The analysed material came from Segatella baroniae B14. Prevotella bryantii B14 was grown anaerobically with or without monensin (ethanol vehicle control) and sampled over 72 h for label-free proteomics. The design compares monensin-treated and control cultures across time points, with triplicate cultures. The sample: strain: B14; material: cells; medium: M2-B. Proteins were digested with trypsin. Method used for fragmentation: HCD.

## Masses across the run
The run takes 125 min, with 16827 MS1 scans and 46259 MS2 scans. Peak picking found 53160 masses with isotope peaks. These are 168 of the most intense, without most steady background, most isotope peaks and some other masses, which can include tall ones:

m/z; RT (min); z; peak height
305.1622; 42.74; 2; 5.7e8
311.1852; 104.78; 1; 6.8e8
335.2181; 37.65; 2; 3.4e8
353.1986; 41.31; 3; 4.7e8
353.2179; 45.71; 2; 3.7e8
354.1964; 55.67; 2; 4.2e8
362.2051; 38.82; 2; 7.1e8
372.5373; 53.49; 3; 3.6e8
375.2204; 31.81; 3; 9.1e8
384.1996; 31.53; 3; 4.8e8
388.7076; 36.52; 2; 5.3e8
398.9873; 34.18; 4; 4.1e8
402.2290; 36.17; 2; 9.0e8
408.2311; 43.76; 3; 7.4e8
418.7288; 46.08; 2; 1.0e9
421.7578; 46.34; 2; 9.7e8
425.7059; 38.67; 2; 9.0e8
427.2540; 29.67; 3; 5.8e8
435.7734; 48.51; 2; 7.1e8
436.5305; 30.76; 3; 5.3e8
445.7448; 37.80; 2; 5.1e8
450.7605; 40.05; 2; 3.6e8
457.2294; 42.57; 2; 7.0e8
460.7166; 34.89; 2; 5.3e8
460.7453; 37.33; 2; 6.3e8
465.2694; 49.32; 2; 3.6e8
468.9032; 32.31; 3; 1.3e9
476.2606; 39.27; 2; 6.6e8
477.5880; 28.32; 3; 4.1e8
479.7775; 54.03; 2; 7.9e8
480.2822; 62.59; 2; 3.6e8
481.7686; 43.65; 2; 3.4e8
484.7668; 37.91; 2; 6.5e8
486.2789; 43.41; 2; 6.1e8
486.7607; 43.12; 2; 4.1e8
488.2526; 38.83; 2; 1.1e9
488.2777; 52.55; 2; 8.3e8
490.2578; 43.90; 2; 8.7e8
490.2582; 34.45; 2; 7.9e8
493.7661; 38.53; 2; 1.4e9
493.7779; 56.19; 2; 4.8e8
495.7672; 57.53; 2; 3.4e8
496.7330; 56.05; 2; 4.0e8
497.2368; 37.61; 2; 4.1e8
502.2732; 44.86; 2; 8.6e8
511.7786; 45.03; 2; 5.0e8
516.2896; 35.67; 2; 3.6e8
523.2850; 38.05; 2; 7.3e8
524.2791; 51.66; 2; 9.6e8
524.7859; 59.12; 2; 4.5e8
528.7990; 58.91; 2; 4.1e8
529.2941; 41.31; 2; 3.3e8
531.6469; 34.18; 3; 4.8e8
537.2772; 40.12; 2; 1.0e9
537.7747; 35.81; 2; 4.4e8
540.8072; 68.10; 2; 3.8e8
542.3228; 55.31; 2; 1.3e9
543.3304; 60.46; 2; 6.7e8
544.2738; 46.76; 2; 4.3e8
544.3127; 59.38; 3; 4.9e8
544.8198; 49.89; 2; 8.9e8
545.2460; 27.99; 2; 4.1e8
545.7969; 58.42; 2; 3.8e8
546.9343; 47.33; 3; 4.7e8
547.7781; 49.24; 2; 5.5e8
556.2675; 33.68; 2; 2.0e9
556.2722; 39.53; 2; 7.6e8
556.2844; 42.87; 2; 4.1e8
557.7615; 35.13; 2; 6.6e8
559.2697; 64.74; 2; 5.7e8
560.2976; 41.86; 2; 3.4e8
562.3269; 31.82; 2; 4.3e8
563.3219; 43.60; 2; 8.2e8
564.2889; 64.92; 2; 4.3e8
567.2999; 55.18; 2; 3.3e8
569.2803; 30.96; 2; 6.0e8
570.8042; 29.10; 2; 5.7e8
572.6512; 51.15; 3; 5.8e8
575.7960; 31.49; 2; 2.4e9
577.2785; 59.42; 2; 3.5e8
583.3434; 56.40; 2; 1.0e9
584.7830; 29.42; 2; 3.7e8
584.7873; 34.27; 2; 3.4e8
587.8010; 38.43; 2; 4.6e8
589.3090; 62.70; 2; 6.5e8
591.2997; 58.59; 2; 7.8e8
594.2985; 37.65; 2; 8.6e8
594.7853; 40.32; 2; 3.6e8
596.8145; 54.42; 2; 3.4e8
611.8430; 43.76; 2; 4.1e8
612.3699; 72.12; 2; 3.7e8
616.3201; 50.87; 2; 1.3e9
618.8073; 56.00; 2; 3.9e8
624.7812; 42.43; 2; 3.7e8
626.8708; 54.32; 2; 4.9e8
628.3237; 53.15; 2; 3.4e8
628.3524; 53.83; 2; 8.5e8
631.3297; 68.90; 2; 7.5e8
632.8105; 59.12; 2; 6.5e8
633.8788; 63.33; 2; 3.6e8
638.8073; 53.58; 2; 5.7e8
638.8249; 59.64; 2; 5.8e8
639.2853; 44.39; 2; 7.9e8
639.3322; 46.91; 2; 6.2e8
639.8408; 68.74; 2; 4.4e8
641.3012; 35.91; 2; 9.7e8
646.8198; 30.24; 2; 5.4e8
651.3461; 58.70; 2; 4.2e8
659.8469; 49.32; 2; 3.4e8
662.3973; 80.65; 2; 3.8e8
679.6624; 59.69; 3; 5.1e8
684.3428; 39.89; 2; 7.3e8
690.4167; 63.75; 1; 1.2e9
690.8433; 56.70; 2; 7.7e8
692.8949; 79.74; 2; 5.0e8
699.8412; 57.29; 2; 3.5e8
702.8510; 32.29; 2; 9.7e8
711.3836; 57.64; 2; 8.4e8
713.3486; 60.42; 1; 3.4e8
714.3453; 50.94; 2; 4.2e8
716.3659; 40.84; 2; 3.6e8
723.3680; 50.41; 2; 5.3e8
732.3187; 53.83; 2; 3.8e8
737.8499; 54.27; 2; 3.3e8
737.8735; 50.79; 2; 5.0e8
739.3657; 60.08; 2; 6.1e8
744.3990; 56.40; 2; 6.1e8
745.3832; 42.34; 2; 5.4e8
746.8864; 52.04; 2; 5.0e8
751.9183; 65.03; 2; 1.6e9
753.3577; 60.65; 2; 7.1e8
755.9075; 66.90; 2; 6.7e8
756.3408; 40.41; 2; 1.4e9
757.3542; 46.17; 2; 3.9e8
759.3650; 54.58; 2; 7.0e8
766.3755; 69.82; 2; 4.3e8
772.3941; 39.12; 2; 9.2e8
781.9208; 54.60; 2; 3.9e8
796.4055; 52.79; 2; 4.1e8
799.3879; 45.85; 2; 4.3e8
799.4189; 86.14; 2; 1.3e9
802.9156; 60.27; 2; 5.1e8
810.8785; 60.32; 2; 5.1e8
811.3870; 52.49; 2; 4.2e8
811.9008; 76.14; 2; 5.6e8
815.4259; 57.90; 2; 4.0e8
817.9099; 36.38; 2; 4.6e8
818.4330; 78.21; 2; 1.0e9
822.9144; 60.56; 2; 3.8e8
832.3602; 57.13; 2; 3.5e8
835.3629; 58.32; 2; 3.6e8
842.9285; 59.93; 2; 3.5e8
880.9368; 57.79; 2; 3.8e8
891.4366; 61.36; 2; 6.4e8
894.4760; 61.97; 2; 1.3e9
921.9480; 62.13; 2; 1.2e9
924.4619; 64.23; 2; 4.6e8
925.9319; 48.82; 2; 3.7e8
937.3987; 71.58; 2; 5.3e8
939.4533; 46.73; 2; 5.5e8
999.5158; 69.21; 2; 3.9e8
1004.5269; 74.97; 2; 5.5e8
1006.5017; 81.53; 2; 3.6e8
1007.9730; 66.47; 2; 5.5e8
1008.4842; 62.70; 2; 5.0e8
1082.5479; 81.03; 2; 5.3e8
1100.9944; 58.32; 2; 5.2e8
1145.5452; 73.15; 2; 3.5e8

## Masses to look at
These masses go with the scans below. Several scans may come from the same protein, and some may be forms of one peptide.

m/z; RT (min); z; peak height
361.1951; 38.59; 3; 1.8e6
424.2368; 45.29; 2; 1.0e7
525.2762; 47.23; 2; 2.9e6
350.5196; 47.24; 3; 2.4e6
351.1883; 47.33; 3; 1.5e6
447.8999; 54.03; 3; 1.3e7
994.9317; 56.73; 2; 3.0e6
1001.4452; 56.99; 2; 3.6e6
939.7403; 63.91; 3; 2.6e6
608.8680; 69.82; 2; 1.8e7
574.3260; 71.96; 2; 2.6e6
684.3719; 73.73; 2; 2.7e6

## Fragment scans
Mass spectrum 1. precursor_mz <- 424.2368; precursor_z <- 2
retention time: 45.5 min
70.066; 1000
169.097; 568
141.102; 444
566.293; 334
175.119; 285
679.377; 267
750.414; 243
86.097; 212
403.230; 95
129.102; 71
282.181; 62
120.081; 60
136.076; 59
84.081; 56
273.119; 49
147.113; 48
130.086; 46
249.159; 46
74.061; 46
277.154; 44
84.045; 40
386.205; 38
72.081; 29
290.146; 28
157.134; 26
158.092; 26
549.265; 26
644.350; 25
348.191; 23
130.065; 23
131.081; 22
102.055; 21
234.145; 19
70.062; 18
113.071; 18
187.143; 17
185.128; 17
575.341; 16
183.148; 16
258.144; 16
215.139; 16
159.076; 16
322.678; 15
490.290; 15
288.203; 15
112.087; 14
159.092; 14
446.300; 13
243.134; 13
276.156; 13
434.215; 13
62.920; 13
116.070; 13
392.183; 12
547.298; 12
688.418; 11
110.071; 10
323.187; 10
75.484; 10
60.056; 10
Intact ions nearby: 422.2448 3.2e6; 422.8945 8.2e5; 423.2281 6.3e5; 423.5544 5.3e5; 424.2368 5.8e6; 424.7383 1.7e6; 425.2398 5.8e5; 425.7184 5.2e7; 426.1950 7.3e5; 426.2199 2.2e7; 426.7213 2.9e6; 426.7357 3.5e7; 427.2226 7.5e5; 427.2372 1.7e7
Hits:
  PAIYIDR: 99%
From: Uncharacterized protein (PBR_1961, D8DWD1, Segatella baroniae)
Fragment assignments: y1 at 175.119; y2 at 290.146; y3 at 403.230; y4 at 566.293; y5 at 679.377; y6 at 750.414; b2 at 169.097; b3 at 282.181; y1-NH3 at 158.092; y2-NH3 at 273.119; y3-NH3 at 386.205; y4-NH3 at 549.265; a2 at 141.102; int. AI-CO at 157.134; int. AI at 185.128; int. IY-CO at 249.159; int. IY at 277.154; int. AIY at 348.191; int. YID at 392.183; imm P at 70.066; imm L/I at 86.097; imm R-NH3 at 112.087; imm Y at 136.076

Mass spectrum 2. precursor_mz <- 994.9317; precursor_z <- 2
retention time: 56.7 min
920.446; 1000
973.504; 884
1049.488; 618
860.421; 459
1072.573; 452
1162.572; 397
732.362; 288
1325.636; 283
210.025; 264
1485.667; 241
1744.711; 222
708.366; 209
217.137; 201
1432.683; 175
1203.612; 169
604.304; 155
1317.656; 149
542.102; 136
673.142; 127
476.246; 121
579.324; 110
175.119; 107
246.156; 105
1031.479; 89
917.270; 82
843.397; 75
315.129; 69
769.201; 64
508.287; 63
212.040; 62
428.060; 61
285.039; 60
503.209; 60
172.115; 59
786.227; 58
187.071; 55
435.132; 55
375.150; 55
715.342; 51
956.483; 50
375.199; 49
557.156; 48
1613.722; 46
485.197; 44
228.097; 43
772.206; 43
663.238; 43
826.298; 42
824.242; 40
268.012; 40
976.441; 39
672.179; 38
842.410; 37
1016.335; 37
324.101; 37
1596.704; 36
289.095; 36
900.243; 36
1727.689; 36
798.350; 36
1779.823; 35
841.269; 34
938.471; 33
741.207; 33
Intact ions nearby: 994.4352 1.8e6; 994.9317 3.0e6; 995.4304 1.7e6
Hits:
  STGEQC[Carbamidomethyl]YIEPDEAGYIR isolated at M+1: 90%
From: Uncharacterized protein (PBR_1961, D8DWD1, Segatella baroniae)
Fragment assignments: y1 at 175.119; y4 at 508.287; y5 at 579.324; y6 at 708.366; y8 at 920.446; y9 at 1049.488; y10 at 1162.572; y11 at 1325.636; y12 at 1485.667; y13 at 1613.722; b4 at 375.150; b5 at 503.209; b6 at 663.238; b7 at 826.298; y9-H2O at 1031.479; y13-NH3 at 1596.704; b3-H2O at 228.097; b5-H2O at 485.197; int. GEQ at 315.129

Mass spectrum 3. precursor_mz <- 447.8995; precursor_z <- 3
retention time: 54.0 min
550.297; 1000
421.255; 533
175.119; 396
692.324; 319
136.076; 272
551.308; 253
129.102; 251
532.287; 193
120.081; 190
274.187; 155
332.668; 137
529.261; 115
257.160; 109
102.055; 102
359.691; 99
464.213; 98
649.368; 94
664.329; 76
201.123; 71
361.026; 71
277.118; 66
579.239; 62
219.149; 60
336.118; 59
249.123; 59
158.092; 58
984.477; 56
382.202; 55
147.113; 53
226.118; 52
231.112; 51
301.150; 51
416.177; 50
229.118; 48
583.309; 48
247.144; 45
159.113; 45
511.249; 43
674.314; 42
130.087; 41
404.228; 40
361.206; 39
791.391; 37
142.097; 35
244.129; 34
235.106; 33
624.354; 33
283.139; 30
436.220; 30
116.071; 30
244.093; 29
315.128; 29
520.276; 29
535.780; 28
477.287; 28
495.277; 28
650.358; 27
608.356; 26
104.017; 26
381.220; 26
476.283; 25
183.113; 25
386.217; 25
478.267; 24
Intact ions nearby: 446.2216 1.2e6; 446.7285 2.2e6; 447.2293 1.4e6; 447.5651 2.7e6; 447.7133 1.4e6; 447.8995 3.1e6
Hits: not identified

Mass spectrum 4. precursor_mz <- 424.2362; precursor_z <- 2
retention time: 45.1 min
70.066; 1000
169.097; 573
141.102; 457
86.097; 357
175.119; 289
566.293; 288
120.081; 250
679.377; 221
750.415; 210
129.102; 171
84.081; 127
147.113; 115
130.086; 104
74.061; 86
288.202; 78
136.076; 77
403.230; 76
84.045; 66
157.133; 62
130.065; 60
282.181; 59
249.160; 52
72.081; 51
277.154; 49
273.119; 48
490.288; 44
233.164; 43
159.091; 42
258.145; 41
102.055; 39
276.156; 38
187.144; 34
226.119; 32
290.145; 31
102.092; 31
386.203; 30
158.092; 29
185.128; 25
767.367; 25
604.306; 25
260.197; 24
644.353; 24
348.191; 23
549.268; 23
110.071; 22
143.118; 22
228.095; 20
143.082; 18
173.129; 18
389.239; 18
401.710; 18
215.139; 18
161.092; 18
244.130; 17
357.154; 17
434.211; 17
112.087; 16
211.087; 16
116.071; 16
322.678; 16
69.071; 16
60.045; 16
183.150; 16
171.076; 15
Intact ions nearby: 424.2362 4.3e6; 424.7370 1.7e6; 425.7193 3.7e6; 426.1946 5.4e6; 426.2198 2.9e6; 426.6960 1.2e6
The same precursor as scan 1 and at about the same time. Recurring here: scan 1's b2, b3, y1, y2, y3, y4, y5 and y6.
Hits:
  PAIYIDR: 99%
From: Uncharacterized protein (PBR_1961, D8DWD1, Segatella baroniae)
Fragment assignments: y1 at 175.119; y2 at 290.145; y3 at 403.230; y4 at 566.293; y5 at 679.377; y6 at 750.415; b2 at 169.097; b3 at 282.181; y1-NH3 at 158.092; y2-NH3 at 273.119; y3-NH3 at 386.203; y4-NH3 at 549.268; a2 at 141.102; int. AI-CO at 157.133; int. AI at 185.128; int. IY-CO at 249.160; int. IY at 277.154; int. AIY at 348.191; imm P at 70.066; imm L/I at 86.097; imm R-NH3 at 112.087; imm Y at 136.076

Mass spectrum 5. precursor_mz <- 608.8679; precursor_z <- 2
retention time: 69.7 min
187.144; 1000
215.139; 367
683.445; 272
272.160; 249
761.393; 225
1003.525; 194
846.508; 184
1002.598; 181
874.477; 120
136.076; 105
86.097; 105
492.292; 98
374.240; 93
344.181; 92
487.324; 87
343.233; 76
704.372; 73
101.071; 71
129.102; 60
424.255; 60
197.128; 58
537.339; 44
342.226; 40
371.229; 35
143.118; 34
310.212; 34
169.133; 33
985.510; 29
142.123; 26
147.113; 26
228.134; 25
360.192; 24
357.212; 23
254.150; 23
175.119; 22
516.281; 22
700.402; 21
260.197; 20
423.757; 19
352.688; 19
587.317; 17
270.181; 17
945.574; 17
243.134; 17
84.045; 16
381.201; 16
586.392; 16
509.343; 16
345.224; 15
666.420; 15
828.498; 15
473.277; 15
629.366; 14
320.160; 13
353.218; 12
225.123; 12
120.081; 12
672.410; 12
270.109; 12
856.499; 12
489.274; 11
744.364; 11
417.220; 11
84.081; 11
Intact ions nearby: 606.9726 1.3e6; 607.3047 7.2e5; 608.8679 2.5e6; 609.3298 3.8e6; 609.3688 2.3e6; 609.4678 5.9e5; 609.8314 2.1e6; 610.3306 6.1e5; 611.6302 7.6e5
Hits:
  TLGVYPVINLK: 99%
From: Uncharacterized protein (PBR_1961, D8DWD1, Segatella baroniae)
Fragment assignments: y1 at 147.113; y2 at 260.197; y3 at 374.240; y4 at 487.324; y5 at 586.392; y6 at 683.445; y6++ at 342.226; y7 at 846.508; y7++ at 423.757; y8 at 945.574; y9 at 1002.598; b2 at 215.139; b3 at 272.160; b4 at 371.229; y1-H2O at 129.102; y3-NH3 at 357.212; y6-NH3 at 666.420; b2-H2O at 197.128; b3-H2O at 254.150; b4-H2O at 353.218; b5-H2O at 516.281; a2 at 187.144; a4 at 343.233; int. IN at 228.134; int. LGV at 270.181; int. PVI at 310.212; int. GVY at 320.160; int. VYP at 360.192; int. PVIN at 424.255; int. YPVI at 473.277; int. PVINL at 537.339; imm K-NH3 at 84.081; imm L/I at 86.097; imm Y at 136.076
Further peaks fit a co-eluting peptide: TIEIGPDFGLR [z=2] - y1 at 175.119; b3 at 344.181; y3 at 345.224; y4 at 492.292; y6 at 704.372; y7 at 761.393; y8 at 874.477; y9 at 1003.525

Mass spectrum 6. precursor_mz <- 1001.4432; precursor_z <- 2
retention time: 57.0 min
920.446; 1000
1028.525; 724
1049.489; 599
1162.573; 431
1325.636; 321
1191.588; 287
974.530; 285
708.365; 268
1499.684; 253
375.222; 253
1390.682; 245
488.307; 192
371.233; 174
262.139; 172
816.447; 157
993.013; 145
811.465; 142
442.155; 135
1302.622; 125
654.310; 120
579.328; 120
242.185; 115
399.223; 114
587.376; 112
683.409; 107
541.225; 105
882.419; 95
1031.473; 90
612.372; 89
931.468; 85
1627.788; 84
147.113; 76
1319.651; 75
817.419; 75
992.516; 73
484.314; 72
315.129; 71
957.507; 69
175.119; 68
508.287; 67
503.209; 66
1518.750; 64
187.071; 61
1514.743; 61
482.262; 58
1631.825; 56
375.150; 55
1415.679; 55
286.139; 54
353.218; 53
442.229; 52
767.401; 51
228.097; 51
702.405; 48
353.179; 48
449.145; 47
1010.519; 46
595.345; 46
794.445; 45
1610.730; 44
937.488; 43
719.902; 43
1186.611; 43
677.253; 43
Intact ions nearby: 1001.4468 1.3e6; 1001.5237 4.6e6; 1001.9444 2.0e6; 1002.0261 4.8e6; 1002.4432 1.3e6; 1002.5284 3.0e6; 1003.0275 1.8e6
Hits:
  STGEQC[Propionamide]YIEPDEAGYIR: 90%
From: Uncharacterized protein (PBR_1961, D8DWD1, Segatella baroniae)
Fragment assignments: y1 at 175.119; y4 at 508.287; y5 at 579.328; y6 at 708.365; y8 at 920.446; y9 at 1049.489; y10 at 1162.573; y11 at 1325.636; y12 at 1499.684; b4 at 375.150; b5 at 503.209; b6 at 677.253; y9-H2O at 1031.473; y11-H2O++ at 654.310; b3-H2O at 228.097; int. GEQ at 315.129

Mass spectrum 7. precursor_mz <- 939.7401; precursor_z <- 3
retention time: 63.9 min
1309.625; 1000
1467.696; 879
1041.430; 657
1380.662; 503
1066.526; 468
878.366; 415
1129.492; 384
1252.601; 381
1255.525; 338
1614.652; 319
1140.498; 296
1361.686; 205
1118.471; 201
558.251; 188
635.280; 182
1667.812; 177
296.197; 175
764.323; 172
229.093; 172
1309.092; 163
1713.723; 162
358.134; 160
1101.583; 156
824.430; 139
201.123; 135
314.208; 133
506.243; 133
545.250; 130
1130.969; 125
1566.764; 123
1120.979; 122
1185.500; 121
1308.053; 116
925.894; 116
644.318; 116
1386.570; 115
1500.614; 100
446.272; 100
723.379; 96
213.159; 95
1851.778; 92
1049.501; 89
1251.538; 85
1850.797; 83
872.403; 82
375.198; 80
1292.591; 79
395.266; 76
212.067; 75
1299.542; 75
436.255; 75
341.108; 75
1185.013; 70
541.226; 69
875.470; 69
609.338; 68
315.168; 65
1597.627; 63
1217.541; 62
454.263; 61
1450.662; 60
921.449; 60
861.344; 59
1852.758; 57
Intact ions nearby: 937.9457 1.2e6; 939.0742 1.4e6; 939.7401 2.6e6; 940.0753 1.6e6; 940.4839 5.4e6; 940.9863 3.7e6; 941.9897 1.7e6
Hits:
  SINNEPFYHVNNMDVYNEEMAER isolated at M+2: 99%
From: Uncharacterized protein (PBR_1961, D8DWD1, Segatella baroniae)
Fragment assignments: y3 at 375.198; y4 at 506.243; y5 at 635.280; y6 at 764.323; y7 at 878.366; y8 at 1041.430; y9 at 1140.498; y10 at 1255.525; y11 at 1386.570; y12 at 1500.614; y13 at 1614.652; y14 at 1713.723; y15 at 1850.797; y15++ at 925.894; y18++ at 1129.492; y21++ at 1308.053; b2 at 201.123; b3 at 315.168; b5 at 558.251; y7-NH3 at 861.344; y13-NH3 at 1597.627; y18-NH3++ at 1120.979; y19-H2O++ at 1185.013; y19-NH3++ at 1185.500; y21-NH3++ at 1299.542; b5-NH3 at 541.226; int. NN at 229.093; int. NNE at 358.134; int. PFYH at 545.250; int. PFYHV at 644.318

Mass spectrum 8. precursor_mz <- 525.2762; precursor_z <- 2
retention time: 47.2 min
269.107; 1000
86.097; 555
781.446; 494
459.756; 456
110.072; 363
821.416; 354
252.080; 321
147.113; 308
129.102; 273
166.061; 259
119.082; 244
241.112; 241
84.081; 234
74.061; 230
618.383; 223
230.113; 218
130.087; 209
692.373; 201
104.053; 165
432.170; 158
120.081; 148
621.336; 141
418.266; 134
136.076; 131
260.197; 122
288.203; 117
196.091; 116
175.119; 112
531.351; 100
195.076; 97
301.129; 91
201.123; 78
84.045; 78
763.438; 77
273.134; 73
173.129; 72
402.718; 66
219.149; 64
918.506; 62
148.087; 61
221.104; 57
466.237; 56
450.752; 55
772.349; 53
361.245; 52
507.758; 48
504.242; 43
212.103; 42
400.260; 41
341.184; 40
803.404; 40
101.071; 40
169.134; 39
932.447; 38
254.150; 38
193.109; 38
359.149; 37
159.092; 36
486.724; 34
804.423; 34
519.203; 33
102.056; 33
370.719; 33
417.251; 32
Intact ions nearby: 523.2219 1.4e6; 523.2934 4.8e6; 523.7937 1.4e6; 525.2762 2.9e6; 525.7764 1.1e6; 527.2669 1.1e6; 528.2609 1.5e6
Hits:
  MHYSIGTLK: 99%
From: Uncharacterized protein (PBR_1961, D8DWD1, Segatella baroniae)
Fragment assignments: y1 at 147.113; y2 at 260.197; y3 at 361.245; y4 at 418.266; y5 at 531.351; y6 at 618.383; y7 at 781.446; y8 at 918.506; y8++ at 459.756; b2 at 269.107; b3 at 432.170; b4 at 519.203; y1-H2O at 129.102; y1-NH3 at 130.087; y4-NH3++ at 201.123; y7-H2O at 763.438; y8-H2O++ at 450.752; b7-H2O at 772.349; a2 at 241.112; int. HY-CO at 273.134; int. HY at 301.129; imm T at 74.061; imm K-NH3 at 84.081; imm L/I at 86.097; imm M at 104.053; imm H at 110.072; imm Y at 136.076

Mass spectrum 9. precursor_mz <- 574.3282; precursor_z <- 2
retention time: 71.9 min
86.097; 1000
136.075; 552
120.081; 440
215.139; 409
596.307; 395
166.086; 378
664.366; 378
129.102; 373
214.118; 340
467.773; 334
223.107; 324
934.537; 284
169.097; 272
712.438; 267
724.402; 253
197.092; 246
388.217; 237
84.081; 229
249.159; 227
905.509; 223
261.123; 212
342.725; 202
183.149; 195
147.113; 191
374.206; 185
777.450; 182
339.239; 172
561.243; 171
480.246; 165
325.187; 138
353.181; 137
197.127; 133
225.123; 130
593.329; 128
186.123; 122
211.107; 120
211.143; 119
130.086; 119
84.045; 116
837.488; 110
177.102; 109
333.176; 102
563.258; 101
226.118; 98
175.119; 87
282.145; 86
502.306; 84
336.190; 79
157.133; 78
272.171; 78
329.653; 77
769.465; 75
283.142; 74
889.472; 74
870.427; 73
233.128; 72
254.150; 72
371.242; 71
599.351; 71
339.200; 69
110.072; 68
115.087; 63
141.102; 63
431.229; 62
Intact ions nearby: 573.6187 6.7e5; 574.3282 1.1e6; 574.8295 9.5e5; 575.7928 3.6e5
Hits:
  VNPLKPYIGF: 99%
From: Uncharacterized protein (PBR_1961, D8DWD1, Segatella baroniae)
Fragment assignments: y1 at 166.086; y2 at 223.107; y3 at 336.190; y5 at 596.307; y6 at 724.402; y7 at 837.488; y8 at 934.537; y8++ at 467.773; b2 at 214.118; b2-NH3 at 197.092; a2 at 186.123; int. PL-CO at 183.149; int. PL at 211.143; int. PY-CO at 233.128; int. PY at 261.123; int. NPL at 325.187; int. PLK at 339.239; int. PYI at 374.206; int. PYIG at 431.229; int. PLKPY at 599.351; int. PLKPYI at 712.438; imm K-NH3 at 84.081; imm L/I at 86.097; imm F at 120.081; imm Y at 136.075

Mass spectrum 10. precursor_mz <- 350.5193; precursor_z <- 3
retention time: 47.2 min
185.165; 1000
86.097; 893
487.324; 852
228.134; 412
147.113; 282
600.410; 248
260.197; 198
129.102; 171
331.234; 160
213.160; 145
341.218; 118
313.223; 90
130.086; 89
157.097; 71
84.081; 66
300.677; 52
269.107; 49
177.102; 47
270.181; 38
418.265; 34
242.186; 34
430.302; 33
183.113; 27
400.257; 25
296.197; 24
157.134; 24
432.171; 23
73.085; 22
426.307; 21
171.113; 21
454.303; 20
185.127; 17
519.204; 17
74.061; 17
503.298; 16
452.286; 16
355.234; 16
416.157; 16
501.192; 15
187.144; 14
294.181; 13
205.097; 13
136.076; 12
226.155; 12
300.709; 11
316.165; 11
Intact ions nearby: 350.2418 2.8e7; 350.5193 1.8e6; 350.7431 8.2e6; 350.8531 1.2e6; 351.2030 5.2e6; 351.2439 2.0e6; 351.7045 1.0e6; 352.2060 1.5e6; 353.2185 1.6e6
Same neutral mass as scan 8, in a different charge state and at about the same time. The peaks in common include scan 8's b2, b3, b4, y1, y2 and y4.
Hits:
  MHYSIGTLK: 99%
From: Uncharacterized protein (PBR_1961, D8DWD1, Segatella baroniae)
Fragment assignments: y1 at 147.113; y1++ at 74.061; y2 at 260.197; y4 at 418.265; b2 at 269.107; b3 at 432.171; b4 at 519.204; y1-H2O at 129.102; y1-NH3 at 130.086; y2-H2O at 242.186; y4-H2O at 400.257; b4-H2O at 501.192; imm K-NH3 at 84.081; imm L/I at 86.097; imm Y at 136.076
Further peaks fit a co-eluting peptide: VIGVALK [z=2] - b2 at 213.160; b3 at 270.181; y3 at 331.234; y4 at 430.302; y5 at 487.324; y6 at 600.410

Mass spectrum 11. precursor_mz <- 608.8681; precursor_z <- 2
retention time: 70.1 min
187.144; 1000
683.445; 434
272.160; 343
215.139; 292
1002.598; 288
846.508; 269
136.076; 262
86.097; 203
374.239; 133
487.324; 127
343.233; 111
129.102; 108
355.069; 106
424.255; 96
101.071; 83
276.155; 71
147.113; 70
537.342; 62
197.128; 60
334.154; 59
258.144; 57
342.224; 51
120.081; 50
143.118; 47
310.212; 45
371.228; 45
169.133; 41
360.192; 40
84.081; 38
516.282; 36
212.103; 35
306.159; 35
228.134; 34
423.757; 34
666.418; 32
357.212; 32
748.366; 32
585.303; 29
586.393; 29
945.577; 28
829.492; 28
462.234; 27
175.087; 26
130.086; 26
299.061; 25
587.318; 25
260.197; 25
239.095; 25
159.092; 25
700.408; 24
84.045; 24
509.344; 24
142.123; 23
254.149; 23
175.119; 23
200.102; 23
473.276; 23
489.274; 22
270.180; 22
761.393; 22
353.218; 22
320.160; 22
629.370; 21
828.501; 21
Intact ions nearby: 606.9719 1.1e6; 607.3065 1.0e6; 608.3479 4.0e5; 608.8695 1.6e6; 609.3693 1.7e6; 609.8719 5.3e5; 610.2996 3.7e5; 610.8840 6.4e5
The same precursor as scan 5 and at about the same time. Shared peaks include that scan's y4, y5, y6, y6++, y7, y7++, y8 and y9.
Hits:
  TLGVYPVINLK: 99%
From: Uncharacterized protein (PBR_1961, D8DWD1, Segatella baroniae)
Fragment assignments: y1 at 147.113; y2 at 260.197; y3 at 374.239; y4 at 487.324; y5 at 586.393; y6 at 683.445; y6++ at 342.224; y7 at 846.508; y7++ at 423.757; y8 at 945.577; y9 at 1002.598; b2 at 215.139; b3 at 272.160; b4 at 371.228; y1-H2O at 129.102; y1-NH3 at 130.086; y3-NH3 at 357.212; y6-NH3 at 666.418; b2-H2O at 197.128; b3-H2O at 254.149; b4-H2O at 353.218; b5-H2O at 516.282; a2 at 187.144; a4 at 343.233; int. IN at 228.134; int. LGV at 270.180; int. PVI at 310.212; int. GVY at 320.160; int. VYP at 360.192; int. PVIN at 424.255; int. YPVI at 473.276; int. PVINL at 537.342; imm K-NH3 at 84.081; imm L/I at 86.097; imm Y at 136.076

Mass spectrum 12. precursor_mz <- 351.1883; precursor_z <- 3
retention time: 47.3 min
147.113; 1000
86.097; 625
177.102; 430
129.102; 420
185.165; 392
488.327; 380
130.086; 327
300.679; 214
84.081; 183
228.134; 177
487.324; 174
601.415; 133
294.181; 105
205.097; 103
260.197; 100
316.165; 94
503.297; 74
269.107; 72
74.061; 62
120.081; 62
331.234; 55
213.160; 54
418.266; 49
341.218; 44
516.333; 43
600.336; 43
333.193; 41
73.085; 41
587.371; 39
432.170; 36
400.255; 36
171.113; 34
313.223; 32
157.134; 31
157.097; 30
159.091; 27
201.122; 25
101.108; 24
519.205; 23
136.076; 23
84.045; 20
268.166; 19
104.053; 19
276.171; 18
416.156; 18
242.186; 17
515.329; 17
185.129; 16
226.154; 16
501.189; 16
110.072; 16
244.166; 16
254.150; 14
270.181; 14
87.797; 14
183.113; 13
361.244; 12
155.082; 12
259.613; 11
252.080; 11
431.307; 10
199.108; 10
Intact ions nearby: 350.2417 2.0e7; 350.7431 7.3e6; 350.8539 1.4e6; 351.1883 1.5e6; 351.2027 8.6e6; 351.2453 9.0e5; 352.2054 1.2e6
Hits:
  MHYSIGTLK isolated at M+2: 99%
From: Uncharacterized protein (PBR_1961, D8DWD1, Segatella baroniae)
Fragment assignments: y1 at 147.113; y1++ at 74.061; y2 at 260.197; y3 at 361.244; y4 at 418.266; b2 at 269.107; b3 at 432.170; b4 at 519.205; y1-H2O at 129.102; y1-NH3 at 130.086; y2-H2O at 242.186; y4-H2O at 400.255; y4-NH3++ at 201.122; b4-H2O at 501.189; imm K-NH3 at 84.081; imm L/I at 86.097; imm K at 101.108; imm M at 104.053; imm H at 110.072; imm Y at 136.076

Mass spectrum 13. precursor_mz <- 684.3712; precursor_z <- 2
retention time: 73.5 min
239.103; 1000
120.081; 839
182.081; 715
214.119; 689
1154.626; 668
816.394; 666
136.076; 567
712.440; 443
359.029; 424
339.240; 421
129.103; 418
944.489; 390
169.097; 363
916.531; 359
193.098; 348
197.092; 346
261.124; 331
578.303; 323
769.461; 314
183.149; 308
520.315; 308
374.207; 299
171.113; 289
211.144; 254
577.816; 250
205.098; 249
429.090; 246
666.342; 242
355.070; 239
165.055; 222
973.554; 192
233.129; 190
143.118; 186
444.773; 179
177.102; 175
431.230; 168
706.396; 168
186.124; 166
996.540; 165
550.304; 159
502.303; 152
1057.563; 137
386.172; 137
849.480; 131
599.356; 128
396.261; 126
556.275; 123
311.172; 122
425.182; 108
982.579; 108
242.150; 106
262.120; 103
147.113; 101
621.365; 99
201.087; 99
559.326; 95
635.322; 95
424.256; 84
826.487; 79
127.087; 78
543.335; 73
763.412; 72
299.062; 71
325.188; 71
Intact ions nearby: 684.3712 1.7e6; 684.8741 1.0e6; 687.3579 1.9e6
Compared with scan 9, this peptide measures about 220.09 Da heavier. Shared peaks include scan 9's b2. Moved by the same mass: that scan's y1 to 386.172 (y3 here), y3 to 556.275 (y5 here), y5 to 816.394 (y7 here), y6 to 944.489 (y8 here), y8 to 1154.626 (y10 here).
Hits:
  VNPLKPYIGFGY: 99%
From: Uncharacterized protein (PBR_1961, D8DWD1, Segatella baroniae)
Fragment assignments: y1 at 182.081; y2 at 239.103; y3 at 386.172; y5 at 556.275; y7 at 816.394; y8 at 944.489; y10 at 1154.626; y10++ at 577.816; b2 at 214.119; b3 at 311.172; b4 at 424.256; b9 at 982.579; y4-H2O at 425.182; b2-NH3 at 197.092; a2 at 186.124; a4 at 396.261; int. IG-CO at 143.118; int. IG at 171.113; int. GF-CO at 177.102; int. PL-CO at 183.149; int. GF at 205.098; int. PL at 211.144; int. PY-CO at 233.129; int. PY at 261.124; int. GFG at 262.120; int. NPL at 325.188; int. PLK at 339.240; int. PYI at 374.207; int. PYIG at 431.230; int. LKPY at 502.303; int. PLKPY at 599.356; int. PYIGFG at 635.322; int. PLKPYI at 712.440; imm F at 120.081; imm Y at 136.076

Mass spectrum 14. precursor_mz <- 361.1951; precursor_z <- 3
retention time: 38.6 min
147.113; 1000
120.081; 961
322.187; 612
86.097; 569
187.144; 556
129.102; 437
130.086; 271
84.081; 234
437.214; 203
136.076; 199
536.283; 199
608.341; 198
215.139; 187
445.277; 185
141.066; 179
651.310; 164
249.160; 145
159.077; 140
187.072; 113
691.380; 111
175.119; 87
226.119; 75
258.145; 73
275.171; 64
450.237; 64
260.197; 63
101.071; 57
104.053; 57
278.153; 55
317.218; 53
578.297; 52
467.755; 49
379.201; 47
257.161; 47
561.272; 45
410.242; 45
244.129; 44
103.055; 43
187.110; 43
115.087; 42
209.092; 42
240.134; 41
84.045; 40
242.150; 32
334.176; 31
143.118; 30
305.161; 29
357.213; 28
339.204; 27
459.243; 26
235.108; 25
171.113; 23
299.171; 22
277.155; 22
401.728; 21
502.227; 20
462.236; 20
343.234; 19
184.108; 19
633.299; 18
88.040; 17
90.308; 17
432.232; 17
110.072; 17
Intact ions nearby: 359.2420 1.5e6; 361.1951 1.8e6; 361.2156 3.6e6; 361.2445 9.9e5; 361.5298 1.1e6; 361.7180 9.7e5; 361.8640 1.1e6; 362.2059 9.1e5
Hits:
  FDKLQATMK: 99%
From: Uncharacterized protein (PBR_1961, D8DWD1, Segatella baroniae)
Fragment assignments: y1 at 147.113; y2 at 278.153; y3 at 379.201; y4 at 450.237; y5 at 578.297; y6 at 691.380; y7++ at 410.242; y8++ at 467.755; y1-H2O at 129.102; y1-NH3 at 130.086; y4-H2O at 432.232; y5-NH3 at 561.272; y7-NH3++ at 401.728; y8-NH3++ at 459.243; b4-NH3++ at 244.129; a2 at 235.108; int. LQ at 242.150; int. DKL at 357.213; imm Q-NH3 at 84.045; imm K-NH3 at 84.081; imm L/I at 86.097; imm D at 88.040; imm Q at 101.071; imm M at 104.053; imm F at 120.081

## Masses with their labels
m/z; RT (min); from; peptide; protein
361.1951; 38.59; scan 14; FDKLQATMK; Uncharacterized protein (D8DWD1)
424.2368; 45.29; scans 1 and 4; PAIYIDR; Uncharacterized protein (D8DWD1)
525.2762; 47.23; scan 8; MHYSIGTLK; Uncharacterized protein (D8DWD1)
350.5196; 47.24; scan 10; MHYSIGTLK; Uncharacterized protein (D8DWD1)
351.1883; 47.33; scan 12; MHYSIGTLK isolated at M+2; Uncharacterized protein (D8DWD1)
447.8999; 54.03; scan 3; unknown; -
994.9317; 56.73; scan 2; STGEQC[Carbamidomethyl]YIEPDEAGYIR isolated at M+1; Uncharacterized protein (D8DWD1)
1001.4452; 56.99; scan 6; STGEQC[Propionamide]YIEPDEAGYIR; Uncharacterized protein (D8DWD1)
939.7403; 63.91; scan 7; SINNEPFYHVNNMDVYNEEMAER isolated at M+2; Uncharacterized protein (D8DWD1)
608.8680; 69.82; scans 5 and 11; TLGVYPVINLK; Uncharacterized protein (D8DWD1)
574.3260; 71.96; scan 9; VNPLKPYIGF; Uncharacterized protein (D8DWD1)
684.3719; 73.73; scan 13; VNPLKPYIGFGY; Uncharacterized protein (D8DWD1)

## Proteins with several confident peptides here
- Scans 1, 2, 4, 5, 6, 7, 8, 9, 10, 11, 12, 13 and 14: 8 peptides of Uncharacterized protein (PBR_1961, D8DWD1, Segatella baroniae). These scans cover residues 61-69, 144-166, 173-198, 203-214, 240-246 and 291-301 of its 307 residues.